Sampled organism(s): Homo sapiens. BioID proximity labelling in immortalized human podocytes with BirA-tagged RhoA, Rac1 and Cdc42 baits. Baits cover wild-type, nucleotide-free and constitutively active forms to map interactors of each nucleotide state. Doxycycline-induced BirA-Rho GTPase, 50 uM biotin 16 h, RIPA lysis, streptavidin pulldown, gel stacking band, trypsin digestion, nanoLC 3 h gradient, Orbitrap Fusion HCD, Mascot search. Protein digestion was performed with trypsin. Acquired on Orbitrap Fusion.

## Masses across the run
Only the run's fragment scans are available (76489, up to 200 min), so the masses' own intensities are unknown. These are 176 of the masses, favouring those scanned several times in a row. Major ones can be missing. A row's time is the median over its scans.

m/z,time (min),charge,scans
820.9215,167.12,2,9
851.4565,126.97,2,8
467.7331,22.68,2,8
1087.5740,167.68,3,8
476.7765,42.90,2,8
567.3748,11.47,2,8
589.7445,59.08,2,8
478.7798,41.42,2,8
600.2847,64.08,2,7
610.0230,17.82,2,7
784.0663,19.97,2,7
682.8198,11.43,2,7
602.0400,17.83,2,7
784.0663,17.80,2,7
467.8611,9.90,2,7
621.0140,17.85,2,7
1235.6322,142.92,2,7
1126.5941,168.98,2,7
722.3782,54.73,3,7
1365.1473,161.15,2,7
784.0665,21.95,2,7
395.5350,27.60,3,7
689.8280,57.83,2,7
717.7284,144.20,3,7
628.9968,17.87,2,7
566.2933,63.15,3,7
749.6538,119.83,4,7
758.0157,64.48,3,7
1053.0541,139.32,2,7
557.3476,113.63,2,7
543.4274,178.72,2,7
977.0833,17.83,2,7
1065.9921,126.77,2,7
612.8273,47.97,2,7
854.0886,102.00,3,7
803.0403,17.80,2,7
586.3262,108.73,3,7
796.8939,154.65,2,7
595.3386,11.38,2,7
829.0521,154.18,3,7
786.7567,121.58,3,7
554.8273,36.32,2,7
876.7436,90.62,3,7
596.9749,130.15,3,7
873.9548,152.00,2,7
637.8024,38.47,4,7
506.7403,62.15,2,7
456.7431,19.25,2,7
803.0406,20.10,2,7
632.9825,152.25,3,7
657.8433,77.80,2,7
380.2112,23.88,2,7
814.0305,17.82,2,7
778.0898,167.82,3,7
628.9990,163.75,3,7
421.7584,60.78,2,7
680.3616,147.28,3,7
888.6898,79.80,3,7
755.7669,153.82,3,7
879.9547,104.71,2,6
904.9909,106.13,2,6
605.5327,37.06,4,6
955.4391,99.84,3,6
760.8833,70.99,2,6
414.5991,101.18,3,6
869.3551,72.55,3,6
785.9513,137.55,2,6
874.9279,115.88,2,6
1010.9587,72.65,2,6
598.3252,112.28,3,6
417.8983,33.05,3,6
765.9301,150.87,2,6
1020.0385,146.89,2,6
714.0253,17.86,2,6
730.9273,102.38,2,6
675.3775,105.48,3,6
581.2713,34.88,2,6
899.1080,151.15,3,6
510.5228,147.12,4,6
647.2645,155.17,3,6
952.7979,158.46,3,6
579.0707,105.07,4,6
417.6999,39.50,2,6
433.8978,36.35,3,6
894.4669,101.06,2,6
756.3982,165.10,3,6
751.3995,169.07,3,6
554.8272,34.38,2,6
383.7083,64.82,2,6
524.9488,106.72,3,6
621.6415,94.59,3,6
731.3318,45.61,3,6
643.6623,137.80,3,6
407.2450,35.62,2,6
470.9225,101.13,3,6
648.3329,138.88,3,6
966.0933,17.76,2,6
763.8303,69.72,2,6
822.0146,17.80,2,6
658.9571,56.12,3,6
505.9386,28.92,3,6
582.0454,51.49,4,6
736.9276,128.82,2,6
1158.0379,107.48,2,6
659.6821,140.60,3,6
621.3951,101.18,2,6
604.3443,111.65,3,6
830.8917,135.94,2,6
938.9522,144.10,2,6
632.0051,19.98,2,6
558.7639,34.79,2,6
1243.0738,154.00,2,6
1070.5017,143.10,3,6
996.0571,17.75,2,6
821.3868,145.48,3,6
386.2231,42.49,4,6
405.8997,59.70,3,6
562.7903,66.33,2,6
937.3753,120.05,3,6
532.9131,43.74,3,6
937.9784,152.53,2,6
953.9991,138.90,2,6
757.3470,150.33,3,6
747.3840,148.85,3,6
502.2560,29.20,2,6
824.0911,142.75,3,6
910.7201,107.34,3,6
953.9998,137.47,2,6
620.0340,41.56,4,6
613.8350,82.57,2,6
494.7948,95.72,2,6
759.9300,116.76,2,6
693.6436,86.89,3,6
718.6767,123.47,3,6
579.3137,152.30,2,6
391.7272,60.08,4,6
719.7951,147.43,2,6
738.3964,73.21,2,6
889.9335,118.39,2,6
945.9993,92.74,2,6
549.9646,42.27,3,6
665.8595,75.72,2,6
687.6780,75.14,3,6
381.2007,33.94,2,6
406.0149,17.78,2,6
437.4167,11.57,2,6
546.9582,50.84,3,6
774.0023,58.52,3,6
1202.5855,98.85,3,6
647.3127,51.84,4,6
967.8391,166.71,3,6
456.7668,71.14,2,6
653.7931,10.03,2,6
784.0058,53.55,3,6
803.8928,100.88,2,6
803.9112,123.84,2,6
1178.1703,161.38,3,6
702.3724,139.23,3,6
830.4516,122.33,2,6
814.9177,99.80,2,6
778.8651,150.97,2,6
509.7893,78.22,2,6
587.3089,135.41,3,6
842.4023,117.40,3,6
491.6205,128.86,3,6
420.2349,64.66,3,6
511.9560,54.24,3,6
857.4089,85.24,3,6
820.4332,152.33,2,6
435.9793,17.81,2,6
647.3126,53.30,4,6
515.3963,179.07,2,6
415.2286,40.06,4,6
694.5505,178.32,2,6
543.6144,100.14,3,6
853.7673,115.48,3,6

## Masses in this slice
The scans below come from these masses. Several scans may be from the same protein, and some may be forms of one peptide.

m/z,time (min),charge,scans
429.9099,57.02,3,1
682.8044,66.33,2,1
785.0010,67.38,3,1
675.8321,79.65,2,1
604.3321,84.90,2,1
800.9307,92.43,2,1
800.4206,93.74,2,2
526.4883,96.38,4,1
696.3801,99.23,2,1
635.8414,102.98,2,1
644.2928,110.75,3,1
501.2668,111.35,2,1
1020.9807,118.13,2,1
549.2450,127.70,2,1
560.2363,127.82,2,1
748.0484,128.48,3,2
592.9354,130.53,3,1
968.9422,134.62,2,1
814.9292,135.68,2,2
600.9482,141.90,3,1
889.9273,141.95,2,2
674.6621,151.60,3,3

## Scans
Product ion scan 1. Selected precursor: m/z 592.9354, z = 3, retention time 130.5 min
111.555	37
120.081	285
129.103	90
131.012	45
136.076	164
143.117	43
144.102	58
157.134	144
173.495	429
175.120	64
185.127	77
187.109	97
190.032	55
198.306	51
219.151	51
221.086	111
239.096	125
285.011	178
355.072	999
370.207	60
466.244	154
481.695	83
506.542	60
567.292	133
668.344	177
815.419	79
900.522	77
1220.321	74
Peptide: no confident match

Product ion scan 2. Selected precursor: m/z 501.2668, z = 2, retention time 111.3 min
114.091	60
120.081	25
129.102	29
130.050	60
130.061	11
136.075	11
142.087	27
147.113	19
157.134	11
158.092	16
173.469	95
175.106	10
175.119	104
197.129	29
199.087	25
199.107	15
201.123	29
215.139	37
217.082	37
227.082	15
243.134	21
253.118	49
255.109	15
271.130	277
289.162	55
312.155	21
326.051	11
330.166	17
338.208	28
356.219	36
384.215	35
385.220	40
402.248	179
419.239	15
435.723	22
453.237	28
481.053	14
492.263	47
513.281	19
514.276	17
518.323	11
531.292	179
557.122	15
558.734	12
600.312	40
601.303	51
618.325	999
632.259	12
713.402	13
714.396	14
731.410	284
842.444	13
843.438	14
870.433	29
Peptide: (+27.99)-IEISELNR
Match confidence: probable, 85%
Protein: Keratin, type II cytoskeletal 1 (KRT1, P04264) (or a close relative), a common contaminant
Interpreted peaks: 114.091 = a1, 142.087 = b1, 158.092 = y1-NH3, 175.119 = y1, 201.123 = internal IS, 217.082 = internal SE, 243.134 = a2, 253.118 = b2-H2O, 271.130 = b2, 289.162 = y2, 312.155 = internal EIS-H2O, 330.166 = internal EIS, 356.219 = a3, 384.215 = b3, 385.220 = y3-NH3, 402.248 = y3, 453.237 = b4-H2O, 492.263 = p-H2O++, 513.281 = y4-H2O, 531.292 = y4, 600.312 = y5-H2O, 601.303 = y5-NH3, 618.325 = y5, 713.402 = y6-H2O, 731.410 = y6, 842.444 = y7-H2O

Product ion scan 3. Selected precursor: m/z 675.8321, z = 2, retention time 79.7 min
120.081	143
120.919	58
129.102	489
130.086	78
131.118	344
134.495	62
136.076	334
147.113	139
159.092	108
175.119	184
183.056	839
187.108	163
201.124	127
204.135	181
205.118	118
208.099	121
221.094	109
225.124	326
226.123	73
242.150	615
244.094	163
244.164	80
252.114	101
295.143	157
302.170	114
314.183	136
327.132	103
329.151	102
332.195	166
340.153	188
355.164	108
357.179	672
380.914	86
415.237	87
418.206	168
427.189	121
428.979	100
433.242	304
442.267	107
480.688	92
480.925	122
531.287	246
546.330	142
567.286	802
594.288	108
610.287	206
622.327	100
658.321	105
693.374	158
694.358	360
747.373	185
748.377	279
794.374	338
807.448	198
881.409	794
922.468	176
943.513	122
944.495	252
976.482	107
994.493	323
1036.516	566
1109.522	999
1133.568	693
Peptide: LQDLSSC(+58.01)ITQGK
Match confidence: confident, 99%
Protein: Protein PML (PML, P29590)
Interpreted peaks: 129.102 = y1-H2O, 130.086 = y1-NH3, 147.113 = y1, 187.108 = y2-NH3, 204.135 = y2, 225.124 = b2-NH3, 242.150 = b2, 314.183 = y3-H2O, 332.195 = y3, 340.153 = b3-NH3, 357.179 = b3, 415.237 = y4-H2O, 433.242 = y4, 546.330 = y5, 610.287 = y11-H2O++, 794.374 = y7, 881.409 = y8, 976.482 = y9-H2O, 994.493 = y9, 1109.522 = y10

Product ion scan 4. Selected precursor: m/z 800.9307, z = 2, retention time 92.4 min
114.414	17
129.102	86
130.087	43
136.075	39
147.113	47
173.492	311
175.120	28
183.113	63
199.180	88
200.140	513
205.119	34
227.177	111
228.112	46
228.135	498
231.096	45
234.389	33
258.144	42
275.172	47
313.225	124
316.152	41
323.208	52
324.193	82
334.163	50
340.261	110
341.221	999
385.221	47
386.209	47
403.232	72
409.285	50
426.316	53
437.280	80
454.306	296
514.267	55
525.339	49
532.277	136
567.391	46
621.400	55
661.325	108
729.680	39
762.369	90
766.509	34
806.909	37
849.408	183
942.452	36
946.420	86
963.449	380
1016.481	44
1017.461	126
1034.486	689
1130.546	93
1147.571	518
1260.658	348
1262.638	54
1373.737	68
Peptide: NLLLLANSTEEQQK
Match confidence: confident, 99%
Protein: Rho-associated protein kinase 2 (ROCK2, O75116)
Interpreted peaks: 129.102 = y1-H2O, 130.087 = y1-NH3, 147.113 = y1, 199.180 = internal LL-CO, 200.140 = a2, 227.177 = internal LL, 228.135 = b2, 258.144 = y2-NH3, 275.172 = y2, 313.225 = a3, 323.208 = b3-H2O, 324.193 = b3-NH3, 340.261 = internal LLL, 341.221 = b3, 385.221 = y3-H2O, 386.209 = y3-NH3, 403.232 = y3, 437.280 = b4-NH3, 454.306 = b4, 514.267 = y4-H2O, 532.277 = y4, 567.391 = b5, 621.400 = b6-NH3, 661.325 = y5, 762.369 = y6, 849.408 = y7, 946.420 = y8-NH3, 963.449 = y8, 1016.481 = y9-H2O, 1017.461 = y9-NH3, 1034.486 = y9, 1130.546 = y10-NH3, 1147.571 = y10, 1260.658 = y11, 1373.737 = y12

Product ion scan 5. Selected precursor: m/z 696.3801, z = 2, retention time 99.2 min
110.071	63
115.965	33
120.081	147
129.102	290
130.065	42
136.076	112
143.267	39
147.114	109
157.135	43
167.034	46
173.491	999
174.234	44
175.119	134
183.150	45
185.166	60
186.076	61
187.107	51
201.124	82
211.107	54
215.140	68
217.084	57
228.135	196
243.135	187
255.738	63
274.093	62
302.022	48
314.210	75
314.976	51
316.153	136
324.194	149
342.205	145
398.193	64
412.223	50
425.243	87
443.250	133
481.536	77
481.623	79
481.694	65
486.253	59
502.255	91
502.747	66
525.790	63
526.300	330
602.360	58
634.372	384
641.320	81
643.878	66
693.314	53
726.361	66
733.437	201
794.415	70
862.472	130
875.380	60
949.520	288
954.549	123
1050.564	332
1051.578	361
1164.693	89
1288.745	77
Peptide: (+27.99)-ITVTSEVPFSKR
Match confidence: probable, 85%
Protein: Large ribosomal subunit protein eL22 (RPL22, P35268)
Interpreted peaks: 120.081 = immonium F, 175.119 = y1, 215.140 = a2, 243.135 = b2, 314.210 = a3, 316.153 = internal SEV, 324.194 = b3-H2O, 342.205 = b3, 425.243 = b4-H2O, 443.250 = b4, 525.790 = y9++, 634.372 = y5, 641.320 = b6-H2O, 733.437 = y6, 862.472 = y7, 949.520 = y8, 1050.564 = y9

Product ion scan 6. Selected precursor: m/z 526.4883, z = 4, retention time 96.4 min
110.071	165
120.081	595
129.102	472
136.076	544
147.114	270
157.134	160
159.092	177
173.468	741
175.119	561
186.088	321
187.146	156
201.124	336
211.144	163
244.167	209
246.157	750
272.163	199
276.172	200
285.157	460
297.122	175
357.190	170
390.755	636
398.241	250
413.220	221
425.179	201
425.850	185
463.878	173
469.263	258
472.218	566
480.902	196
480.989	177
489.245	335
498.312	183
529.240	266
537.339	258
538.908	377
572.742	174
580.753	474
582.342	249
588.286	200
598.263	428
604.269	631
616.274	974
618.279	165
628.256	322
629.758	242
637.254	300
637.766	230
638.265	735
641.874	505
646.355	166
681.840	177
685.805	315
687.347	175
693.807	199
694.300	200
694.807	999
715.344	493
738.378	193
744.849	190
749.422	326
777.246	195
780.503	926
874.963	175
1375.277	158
Peptide: RAEDGSVIDYELIDQDAR plus a calcium ion in place of two protons (+37.947 Da), site not determined
Match confidence: probable, 90%
Protein: Annexin A2 (ANXA2, P07355)
Interpreted peaks: 136.076 = immonium Y, 175.119 = y1, 246.157 = y2, 357.190 = b3, 472.218 = b4, 489.245 = y4, 529.240 = b5, 572.742 = b10++, 598.263 = b6-H2O, 604.269 = y5, 616.274 = b6, 628.256 = b11-H2O++, 629.758 = y10-NH3++, 637.254 = b11++, 638.265 = y10++, 685.805 = y11-H2O++, 687.347 = a7, 693.807 = b12++, 694.807 = y11++, 715.344 = b7

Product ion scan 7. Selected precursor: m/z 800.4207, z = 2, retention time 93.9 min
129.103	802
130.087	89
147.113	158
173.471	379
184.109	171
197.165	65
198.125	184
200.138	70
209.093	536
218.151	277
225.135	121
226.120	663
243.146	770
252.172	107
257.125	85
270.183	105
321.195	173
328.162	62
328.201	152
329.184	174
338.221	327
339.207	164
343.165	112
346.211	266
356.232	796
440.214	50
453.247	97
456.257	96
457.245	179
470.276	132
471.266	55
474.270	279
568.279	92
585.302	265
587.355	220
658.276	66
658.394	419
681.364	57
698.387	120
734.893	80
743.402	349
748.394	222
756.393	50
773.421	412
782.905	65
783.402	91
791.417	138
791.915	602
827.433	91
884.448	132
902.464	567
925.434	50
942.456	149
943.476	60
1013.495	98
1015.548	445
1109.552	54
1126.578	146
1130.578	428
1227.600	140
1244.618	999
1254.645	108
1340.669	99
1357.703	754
Peptide: NKLNDLEDALQQAK
Match confidence: confident, 99%
Protein: Keratin, type II cytoskeletal 1 (KRT1, P04264) (or a close relative), a common contaminant
Interpreted peaks: 129.103 = y1-H2O, 130.087 = y1-NH3, 147.113 = y1, 218.151 = y2, 225.135 = b2-H2O, 226.120 = b2-NH3, 243.146 = b2, 257.125 = internal QQ, 328.162 = internal QQA, 328.201 = y3-H2O, 329.184 = y3-NH3, 338.221 = b3-H2O, 339.207 = b3-NH3, 343.165 = internal LND, 346.211 = y3, 356.232 = b3, 453.247 = b4-NH3, 456.257 = y4-H2O, 457.245 = y4-NH3, 470.276 = b4, 474.270 = y4, 568.279 = b5-NH3, 585.302 = b5, 587.355 = y5, 658.394 = y6, 681.364 = b6-NH3, 698.387 = b6, 734.893 = y13-NH3++, 743.402 = y13++, 756.393 = y7-NH3, 773.421 = y7, 791.417 = p-H2O++, 791.915 = p-NH3++, 827.433 = b7, 884.448 = y8-H2O, 902.464 = y8, 925.434 = b8-NH3, 942.456 = b8, 1013.495 = b9, 1015.548 = y9, 1109.552 = b10-NH3, 1126.578 = b10, 1130.578 = y10, 1227.600 = y11-NH3, 1244.618 = y11, 1254.645 = b11, 1340.669 = y12-NH3, 1357.703 = y12

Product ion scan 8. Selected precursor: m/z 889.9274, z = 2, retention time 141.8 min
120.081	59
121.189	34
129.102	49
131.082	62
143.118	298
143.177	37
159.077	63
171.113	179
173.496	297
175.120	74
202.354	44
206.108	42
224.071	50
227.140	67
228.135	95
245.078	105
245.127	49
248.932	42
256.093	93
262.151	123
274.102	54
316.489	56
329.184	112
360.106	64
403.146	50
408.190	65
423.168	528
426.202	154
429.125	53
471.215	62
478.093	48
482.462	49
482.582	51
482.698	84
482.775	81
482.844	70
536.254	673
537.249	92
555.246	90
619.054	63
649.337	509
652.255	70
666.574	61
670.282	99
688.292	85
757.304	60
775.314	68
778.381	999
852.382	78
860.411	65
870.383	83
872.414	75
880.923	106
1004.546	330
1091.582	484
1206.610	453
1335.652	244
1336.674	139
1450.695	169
Peptide: GLGTDEDSLIEIIC(+58.01)SR
Match confidence: confident, 99%
Protein: Annexin A2 (ANXA2, P07355) (or a close relative)
Interpreted peaks: 131.082 = internal GT-CO, 143.118 = a2, 159.077 = internal GT, 171.113 = b2, 175.120 = y1, 228.135 = b3, 245.078 = internal DE, 245.127 = y2-NH3, 256.093 = internal GTD-H2O, 262.151 = y2, 274.102 = internal GTD, 329.184 = b4, 360.106 = internal DED, 403.146 = internal GTDE, 423.168 = y3, 426.202 = b5-H2O, 536.254 = y4, 555.246 = b6-H2O, 649.337 = y5, 757.304 = b8-H2O, 775.314 = b8, 778.381 = y6, 870.383 = b9-H2O, 880.923 = p-H2O++, 1004.546 = y8, 1091.582 = y9, 1206.610 = y10, 1335.652 = y11

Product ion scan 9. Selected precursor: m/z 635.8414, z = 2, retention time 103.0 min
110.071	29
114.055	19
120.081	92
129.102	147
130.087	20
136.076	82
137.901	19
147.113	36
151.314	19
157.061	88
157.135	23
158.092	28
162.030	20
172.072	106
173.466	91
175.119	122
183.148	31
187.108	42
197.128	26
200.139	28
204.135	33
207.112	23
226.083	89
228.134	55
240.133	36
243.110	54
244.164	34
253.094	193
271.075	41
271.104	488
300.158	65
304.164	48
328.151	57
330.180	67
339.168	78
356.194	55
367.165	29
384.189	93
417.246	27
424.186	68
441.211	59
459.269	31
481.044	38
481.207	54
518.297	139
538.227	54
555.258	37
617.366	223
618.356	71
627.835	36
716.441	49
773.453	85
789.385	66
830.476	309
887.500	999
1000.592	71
Peptide: (+27.99)-AGNLGGGVVTIER
Match confidence: likely, 75%
Protein: Large ribosomal subunit protein eL22 (RPL22, P35268), if the peptide is right
Interpreted peaks: 157.061 = b2, 158.092 = y1-NH3, 172.072 = internal GN, 175.119 = y1, 200.139 = internal NL-CO, 228.134 = internal NL, 243.110 = a3, 253.094 = b3-H2O, 271.104 = b3, 304.164 = y2, 356.194 = a4, 367.165 = b4-NH3, 384.189 = b4, 417.246 = y3, 424.186 = b5-NH3, 441.211 = b5, 481.207 = b6-NH3, 518.297 = y4, 538.227 = b7-NH3, 555.258 = b7, 617.366 = y5, 716.441 = y6, 773.453 = y7, 830.476 = y8, 887.500 = y9, 1000.592 = y10

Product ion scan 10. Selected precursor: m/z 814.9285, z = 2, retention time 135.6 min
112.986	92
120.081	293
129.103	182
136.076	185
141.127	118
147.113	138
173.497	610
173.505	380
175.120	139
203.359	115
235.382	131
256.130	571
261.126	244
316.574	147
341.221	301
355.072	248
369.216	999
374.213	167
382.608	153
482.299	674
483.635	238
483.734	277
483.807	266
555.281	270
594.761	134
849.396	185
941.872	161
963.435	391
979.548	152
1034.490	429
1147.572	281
Against scan 4, the neutral mass is about 28.00 Da heavier. The peaks in common include that scan's y1, y7, y8, y9 and y10. Moved by the same mass: that scan's b2 to 256.130, b3 to 369.216, b4 to 482.299.
Peptide: (+27.99)-NLLLLANSTEEQQK
Match confidence: probable, 85%
Protein: Rho-associated protein kinase 2 (ROCK2, O75116)
Interpreted peaks: 129.103 = y1-H2O, 147.113 = y1, 256.130 = b2, 341.221 = a3, 369.216 = b3, 482.299 = b4, 849.396 = y7, 963.435 = y8, 1034.490 = y9, 1147.572 = y10

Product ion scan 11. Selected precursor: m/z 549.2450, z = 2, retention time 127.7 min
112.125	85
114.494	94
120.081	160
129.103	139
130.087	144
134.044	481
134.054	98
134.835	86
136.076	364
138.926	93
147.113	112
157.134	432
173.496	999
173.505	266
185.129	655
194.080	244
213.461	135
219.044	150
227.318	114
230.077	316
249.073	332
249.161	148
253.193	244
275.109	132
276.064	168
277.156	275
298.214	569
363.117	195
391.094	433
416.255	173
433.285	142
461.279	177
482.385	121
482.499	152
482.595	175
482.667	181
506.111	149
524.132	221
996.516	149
Peptide: ALLYLC(+58.01)GGDD
Match confidence: confident, 99%
Protein: Annexin A2 (ANXA2, P07355) (or a close relative)
Interpreted peaks: 134.044 = y1, 136.076 = immonium Y, 157.134 = a2, 185.129 = b2, 230.077 = internal GGD, 249.073 = y2, 276.064 = internal C(+58.01)GG, 298.214 = b3, 363.117 = y4, 391.094 = internal C(+58.01)GGD, 433.285 = a4, 461.279 = b4, 524.132 = y5

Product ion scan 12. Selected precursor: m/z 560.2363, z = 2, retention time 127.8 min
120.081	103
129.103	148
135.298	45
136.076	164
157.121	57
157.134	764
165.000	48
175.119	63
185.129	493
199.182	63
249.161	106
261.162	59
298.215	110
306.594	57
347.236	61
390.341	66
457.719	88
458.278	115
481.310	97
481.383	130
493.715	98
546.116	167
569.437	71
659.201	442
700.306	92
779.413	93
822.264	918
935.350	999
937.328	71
Peptide: ALLYLC(+58.01)GGDD and a sodium ion in place of a proton (+21.982 Da), position not fixed by the fragments
Match confidence: possible, 40%
Protein: Annexin A2 (ANXA2, P07355) (or a close relative), if the peptide is right
Interpreted peaks: 136.076 = immonium Y, 157.134 = a2, 185.129 = b2, 298.215 = b3, 546.116 = y5, 659.201 = y6, 822.264 = y7, 935.350 = y8

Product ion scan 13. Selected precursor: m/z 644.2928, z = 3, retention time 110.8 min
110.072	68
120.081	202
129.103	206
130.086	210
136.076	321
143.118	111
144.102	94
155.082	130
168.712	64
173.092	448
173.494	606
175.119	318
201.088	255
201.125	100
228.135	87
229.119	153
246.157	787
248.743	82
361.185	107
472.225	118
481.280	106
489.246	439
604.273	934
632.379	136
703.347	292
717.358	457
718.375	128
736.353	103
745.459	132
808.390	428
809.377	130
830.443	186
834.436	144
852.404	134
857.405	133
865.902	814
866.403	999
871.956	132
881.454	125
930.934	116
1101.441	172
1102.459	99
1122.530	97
Against scan 6, the neutral mass is about 172.07 Da lighter. Shared peaks include scan 6's y1, y2, y4 and y5.
Peptide: AEDGSVIDYELIDQDAR with a sodium ion in place of a proton (+21.982 Da) (unlocalised)
Match confidence: probable, 90%
Protein: Annexin A2 (ANXA2, P07355)
Interpreted peaks: 136.076 = immonium Y, 173.092 = a2, 175.119 = y1, 201.088 = b2, 201.125 = internal ID-CO, 229.119 = internal ID, 246.157 = y2, 361.185 = y3, 472.225 = y4-NH3, 489.246 = y4, 604.273 = y5, 717.358 = y6, 736.353 = y12++, 808.390 = y14++, 830.443 = y7, 865.902 = y15++, 866.403 = y15++ isotope, 1101.441 = b10

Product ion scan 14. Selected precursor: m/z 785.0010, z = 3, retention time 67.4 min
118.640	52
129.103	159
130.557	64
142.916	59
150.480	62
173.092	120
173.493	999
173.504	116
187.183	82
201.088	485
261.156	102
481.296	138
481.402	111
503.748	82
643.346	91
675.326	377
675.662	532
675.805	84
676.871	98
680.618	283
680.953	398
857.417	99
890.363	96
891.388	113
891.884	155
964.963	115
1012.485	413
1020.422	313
Peptide: AEIPC(+58.01)EDEQEQEHNGPLDNK
Match confidence: probable, 90%
Protein: SRSF protein kinase 1 (SRPK1, Q96SB4)
Interpreted peaks: 129.103 = y1-H2O, 173.092 = a2, 201.088 = b2, 261.156 = y2, 643.346 = y6, 680.618 = y17+++, 680.953 = y17+++ isotope, 891.388 = y15++, 891.884 = y15++ isotope, 1020.422 = y17++

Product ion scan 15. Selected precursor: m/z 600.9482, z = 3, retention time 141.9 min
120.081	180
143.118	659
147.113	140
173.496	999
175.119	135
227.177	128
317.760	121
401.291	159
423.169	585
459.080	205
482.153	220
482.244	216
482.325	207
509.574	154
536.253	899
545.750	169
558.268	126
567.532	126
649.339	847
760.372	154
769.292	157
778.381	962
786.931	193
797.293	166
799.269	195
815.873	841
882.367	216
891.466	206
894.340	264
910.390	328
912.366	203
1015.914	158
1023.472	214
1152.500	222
Against scan 8, the neutral mass is about 21.98 Da heavier. Shared peaks include scan 8's y1, y3, y4, y5 and y6. Moved by the same mass: scan 8's b8 to 797.293.
Peptide: GLGTDEDSLIEIIC(+58.01)SR + a sodium ion in place of a proton (+21.982 Da) (site open)
Match confidence: probable, 90%
Protein: Annexin A2 (ANXA2, P07355) (or a close relative)
Interpreted peaks: 143.118 = a2, 175.119 = y1, 227.177 = internal LI, 423.169 = y3, 536.253 = y4, 649.339 = y5, 760.372 = y6-H2O, 778.381 = y6, 797.293 = b8, 815.873 = y14++, 891.466 = y7, 910.390 = b9, 1023.472 = b10, 1152.500 = b11

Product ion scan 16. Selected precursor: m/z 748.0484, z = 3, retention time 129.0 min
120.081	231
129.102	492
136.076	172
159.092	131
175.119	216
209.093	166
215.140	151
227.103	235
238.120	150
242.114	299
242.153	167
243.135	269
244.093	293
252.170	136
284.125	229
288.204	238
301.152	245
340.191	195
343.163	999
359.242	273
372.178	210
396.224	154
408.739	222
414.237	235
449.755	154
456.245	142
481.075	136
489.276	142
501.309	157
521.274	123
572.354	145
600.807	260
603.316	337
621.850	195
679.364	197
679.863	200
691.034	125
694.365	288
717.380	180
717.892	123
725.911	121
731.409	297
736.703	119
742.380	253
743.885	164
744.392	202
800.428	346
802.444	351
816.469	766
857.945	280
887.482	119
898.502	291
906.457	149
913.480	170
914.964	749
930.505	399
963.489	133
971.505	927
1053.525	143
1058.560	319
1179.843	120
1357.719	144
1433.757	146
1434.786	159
Peptide: NK(+58.01)LNDLEDALQQAKEDLAR
Match confidence: likely, 75%
Protein: Keratin, type II cytoskeletal 1 (KRT1, P04264) (or a close relative), a common contaminant, if the peptide is right
Interpreted peaks: 175.119 = y1, 215.140 = internal LE-CO, 242.153 = internal LQ, 243.135 = internal LE, 284.125 = b2-NH3, 301.152 = b2, 343.163 = internal LND, 359.242 = y3, 396.224 = b3-H2O, 414.237 = b3, 521.274 = y9-NH3++, 603.316 = y5, 621.850 = y11++, 679.364 = y12++, 679.863 = y12++ isotope, 731.409 = y6, 742.380 = p-NH3+++, 743.885 = y13++, 744.392 = y13++ isotope, 800.428 = y14++, 802.444 = y7, 857.945 = y15++, 906.457 = y16-NH3++, 913.480 = y8-NH3, 914.964 = y16++, 930.505 = y8, 971.505 = y17++, 1058.560 = y9, 1357.719 = y12

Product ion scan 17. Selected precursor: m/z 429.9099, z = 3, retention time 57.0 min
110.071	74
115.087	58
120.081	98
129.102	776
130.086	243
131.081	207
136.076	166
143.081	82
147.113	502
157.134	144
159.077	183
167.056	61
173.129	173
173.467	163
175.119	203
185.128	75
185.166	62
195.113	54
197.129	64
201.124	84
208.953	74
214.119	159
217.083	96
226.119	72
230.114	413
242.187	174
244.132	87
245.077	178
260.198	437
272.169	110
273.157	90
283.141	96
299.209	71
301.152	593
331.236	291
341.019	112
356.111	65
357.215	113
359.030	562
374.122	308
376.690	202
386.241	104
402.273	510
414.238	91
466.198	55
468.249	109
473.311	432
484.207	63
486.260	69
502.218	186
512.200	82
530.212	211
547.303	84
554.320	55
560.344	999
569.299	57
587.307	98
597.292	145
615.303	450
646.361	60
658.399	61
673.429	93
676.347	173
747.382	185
Peptide: LKDEEISAAAIK
Match confidence: confident, 99%
Protein: Rho-associated protein kinase 2 (ROCK2, O75116)
Interpreted peaks: 129.102 = y1-H2O, 130.086 = y1-NH3, 147.113 = y1, 214.119 = internal AAA, 230.114 = internal SAA, 242.187 = b2, 260.198 = y2, 301.152 = internal SAAA, 331.236 = y3, 356.111 = internal DEE-H2O, 357.215 = b3, 374.122 = internal DEE, 402.273 = y4, 468.249 = b4-H2O, 473.311 = y5, 486.260 = b4, 502.218 = internal KDEE, 560.344 = y6, 587.307 = a5, 597.292 = b5-H2O, 615.303 = b5, 673.429 = y7

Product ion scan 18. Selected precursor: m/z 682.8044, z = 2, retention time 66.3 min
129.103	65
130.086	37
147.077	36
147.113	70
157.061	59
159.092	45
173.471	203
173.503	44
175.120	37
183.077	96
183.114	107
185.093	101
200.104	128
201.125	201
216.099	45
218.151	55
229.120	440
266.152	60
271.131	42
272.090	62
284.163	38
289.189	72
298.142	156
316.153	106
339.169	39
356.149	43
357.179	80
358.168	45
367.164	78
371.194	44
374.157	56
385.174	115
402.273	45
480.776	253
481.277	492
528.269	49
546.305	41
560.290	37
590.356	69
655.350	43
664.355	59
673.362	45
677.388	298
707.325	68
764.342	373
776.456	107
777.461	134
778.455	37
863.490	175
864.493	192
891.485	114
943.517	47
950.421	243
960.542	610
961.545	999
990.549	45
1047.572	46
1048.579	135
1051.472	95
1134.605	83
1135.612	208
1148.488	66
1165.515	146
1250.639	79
Peptide: AQNTWGC(+58.01)GNSLR
Match confidence: confident, 99%
Protein: Prelamin-A/C (LMNA, P02545)
Interpreted peaks: 159.092 = immonium W, 175.120 = y1, 183.077 = b2-NH3, 200.104 = b2, 374.157 = y7-NH3++, 546.305 = y5, 707.325 = y6, 764.342 = y7, 950.421 = y8, 1051.472 = y9, 1148.488 = y10-NH3, 1165.515 = y10
Likely co-fragmented peptide: LDSSPSVSSTLAAK (2+, m/z 681.86): 147.113 = y1, 218.151 = y2, 229.120 = b2, 289.189 = y3, 316.153 = b3, 402.273 = y4, 590.356 = y6, 677.388 = y7, 776.456 = y8, 863.490 = y9, 960.542 = y10, 1047.572 = y11, 1134.605 = y12

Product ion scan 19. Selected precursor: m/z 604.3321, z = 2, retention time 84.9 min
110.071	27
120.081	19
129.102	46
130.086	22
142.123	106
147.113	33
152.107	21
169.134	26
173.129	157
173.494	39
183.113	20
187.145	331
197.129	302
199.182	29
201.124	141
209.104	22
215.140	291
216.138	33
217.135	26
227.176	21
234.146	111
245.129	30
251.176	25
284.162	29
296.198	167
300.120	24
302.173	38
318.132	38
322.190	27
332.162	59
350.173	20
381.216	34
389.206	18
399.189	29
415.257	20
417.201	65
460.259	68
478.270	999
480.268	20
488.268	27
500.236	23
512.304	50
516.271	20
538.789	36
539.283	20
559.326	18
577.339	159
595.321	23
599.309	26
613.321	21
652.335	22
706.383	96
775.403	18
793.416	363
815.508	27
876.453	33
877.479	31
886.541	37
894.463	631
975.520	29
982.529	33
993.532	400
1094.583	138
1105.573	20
Peptide: ITVTSEVPFSK
Match confidence: confident, 99%
Protein: Large ribosomal subunit protein eL22 (RPL22, P35268)
Interpreted peaks: 120.081 = immonium F, 129.102 = y1-H2O, 130.086 = y1-NH3, 147.113 = y1, 173.129 = internal TV-CO, 183.113 = internal TV-H2O, 187.145 = a2, 197.129 = b2-H2O, 201.124 = internal TV, 215.140 = b2, 216.138 = y2-H2O, 217.135 = internal PF-CO, 234.146 = y2, 245.129 = internal PF, 284.162 = internal TVT-H2O, 296.198 = b3-H2O, 300.120 = internal TSE-H2O, 302.173 = internal TVT, 318.132 = internal TSE, 332.162 = internal PFS, 381.216 = y3, 389.206 = internal TVTS, 415.257 = b4, 417.201 = internal VTSE, 460.259 = y4-H2O, 478.270 = y4, 488.268 = y9-H2O++, 538.789 = y10-H2O++, 539.283 = y10-NH3++, 559.326 = y5-H2O, 577.339 = y5, 613.321 = b6-H2O, 706.383 = y6, 775.403 = y7-H2O, 793.416 = y7, 876.453 = y8-H2O, 894.463 = y8, 975.520 = y9-H2O, 993.532 = y9, 1094.583 = y10

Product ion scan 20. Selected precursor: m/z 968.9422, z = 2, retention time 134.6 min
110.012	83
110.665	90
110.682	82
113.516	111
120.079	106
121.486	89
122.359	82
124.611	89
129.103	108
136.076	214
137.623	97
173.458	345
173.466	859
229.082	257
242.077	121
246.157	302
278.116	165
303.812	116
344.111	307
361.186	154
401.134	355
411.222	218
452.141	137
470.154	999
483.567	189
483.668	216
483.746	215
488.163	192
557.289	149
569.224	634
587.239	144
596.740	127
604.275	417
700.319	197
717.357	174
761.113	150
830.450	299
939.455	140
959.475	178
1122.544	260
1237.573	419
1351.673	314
Against scan 13, the neutral mass is about 6.01 Da heavier. Recurring here: that scan's y2, y3, y5, y6 and y7.
Peptide: (+27.99)-AEDGSVIDYELIDQDAR
Match confidence: probable, 90%
Protein: Annexin A2 (ANXA2, P07355)
Interpreted peaks: 136.076 = immonium Y, 229.082 = b2, 246.157 = y2, 344.111 = b3, 361.186 = y3, 401.134 = b4, 470.154 = b5-H2O, 488.163 = b5, 569.224 = b6-H2O, 587.239 = b6, 604.275 = y5, 700.319 = b7, 717.357 = y6, 830.450 = y7, 959.475 = y8, 1122.544 = y9, 1237.573 = y10

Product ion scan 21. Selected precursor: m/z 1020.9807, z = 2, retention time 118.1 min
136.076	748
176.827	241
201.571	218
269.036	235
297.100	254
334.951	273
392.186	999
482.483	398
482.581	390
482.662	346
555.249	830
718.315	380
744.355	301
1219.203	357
Peptide: (+27.99)-SLYYYIQQDTKGDYQK
Match confidence: unlikely, 35%
Protein: Annexin A2 (ANXA2, P07355) (or a close relative), if the peptide is right
Interpreted peaks: 136.076 = immonium Y, 392.186 = b3, 555.249 = b4, 718.315 = b5

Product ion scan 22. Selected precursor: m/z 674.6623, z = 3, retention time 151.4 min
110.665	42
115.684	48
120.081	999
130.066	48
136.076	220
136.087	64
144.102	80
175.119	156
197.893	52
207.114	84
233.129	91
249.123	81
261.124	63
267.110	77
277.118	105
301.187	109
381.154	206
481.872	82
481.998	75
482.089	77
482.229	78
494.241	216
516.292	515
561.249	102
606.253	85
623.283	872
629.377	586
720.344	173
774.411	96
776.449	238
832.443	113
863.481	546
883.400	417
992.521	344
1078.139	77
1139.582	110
Peptide: (+27.99)-THNLEPYFESFINNLR
Match confidence: probable, 85%
Protein: Keratin, type II cytoskeletal 1 (KRT1, P04264) (or a close relative), a common contaminant
Interpreted peaks: 120.081 = immonium F, 136.076 = immonium Y, 175.119 = y1, 233.129 = internal PY-CO, 249.123 = internal FE-CO, 261.124 = internal PY, 267.110 = b2, 277.118 = internal FE, 381.154 = b3, 494.241 = b4, 516.292 = y4, 606.253 = b5-NH3, 623.283 = b5, 629.377 = y5, 720.344 = b6, 776.449 = y6, 863.481 = y7, 883.400 = b7, 992.521 = y8, 1139.582 = y9

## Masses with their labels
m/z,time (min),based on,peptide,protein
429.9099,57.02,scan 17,LKDEEISAAAIK,ROCK2
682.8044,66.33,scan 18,AQNTWGC(+58.01)GNSLR,LMNA
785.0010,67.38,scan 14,AEIPC(+58.01)EDEQEQEHNGPLDNK,SRPK1
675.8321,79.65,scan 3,LQDLSSC(+58.01)ITQGK,PML
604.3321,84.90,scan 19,ITVTSEVPFSK,RPL22
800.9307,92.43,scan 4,NLLLLANSTEEQQK,ROCK2
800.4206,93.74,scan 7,NKLNDLEDALQQAK,"KRT1 (or a close relative), a contaminant"
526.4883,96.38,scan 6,"RAEDGSVIDYELIDQDAR and a calcium ion in place of two protons (+37.947 Da), position not fixed by the fragments",ANXA2
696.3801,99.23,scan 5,(+27.99)-ITVTSEVPFSKR,RPL22
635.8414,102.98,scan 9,(+27.99)-AGNLGGGVVTIER (uncertain),"RPL22, if the peptide is right"
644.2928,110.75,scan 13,"AEDGSVIDYELIDQDAR, carrying a sodium ion in place of a proton (+21.982 Da) at an undetermined site",ANXA2
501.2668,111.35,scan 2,(+27.99)-IEISELNR,"KRT1 (or a close relative), a contaminant"
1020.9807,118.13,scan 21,(+27.99)-SLYYYIQQDTKGDYQK (only a guess),"ANXA2 (or a close relative), if the peptide is right"
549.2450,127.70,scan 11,ALLYLC(+58.01)GGDD,ANXA2 (or a close relative)
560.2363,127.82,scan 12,"ALLYLC(+58.01)GGDD, carrying a sodium ion in place of a proton (+21.982 Da) at an undetermined site (only a guess)","ANXA2 (or a close relative), if the peptide is right"
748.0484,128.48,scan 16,NK(+58.01)LNDLEDALQQAKEDLAR (uncertain),"KRT1 (or a close relative), a contaminant, if the peptide is right"
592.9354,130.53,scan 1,no label,-
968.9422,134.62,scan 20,(+27.99)-AEDGSVIDYELIDQDAR,ANXA2
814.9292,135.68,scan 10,(+27.99)-NLLLLANSTEEQQK,ROCK2
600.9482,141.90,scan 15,"GLGTDEDSLIEIIC(+58.01)SR plus a sodium ion in place of a proton (+21.982 Da), site not determined",ANXA2 (or a close relative)
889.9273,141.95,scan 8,GLGTDEDSLIEIIC(+58.01)SR,ANXA2 (or a close relative)
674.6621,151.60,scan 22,(+27.99)-THNLEPYFESFINNLR,"KRT1 (or a close relative), a contaminant"

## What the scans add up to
- Scans 2, 7 and 22: 3 peptides of Keratin, type II cytoskeletal 1 (KRT1, P04264), a common contaminant. These scans cover residues 224-239, 396-403 and 442-455 of its 644 residues. 1 of the peptides could also come from a close relative. Scan 16 may belong here too.
- Scans 4, 10 and 17: 2 peptides of Rho-associated protein kinase 2 (ROCK2, O75116). These scans cover residues 1006-1017 and 1326-1339 of its 1388 residues.
- Scans 5 and 19: 2 peptides of Large ribosomal subunit protein eL22 (RPL22, P35268). These scans cover residues 70-81 of its 128 residues. Scan 9 may belong here too.
- Scans 6, 8, 11, 13, 15 and 20: 4 peptides of Annexin A2 (ANXA2, P07355). These scans cover residues 120-135, 179-196 and 330-339 of its 339 residues. 2 of the peptides could also come from a close relative. Scans 12 and 21 may belong here too.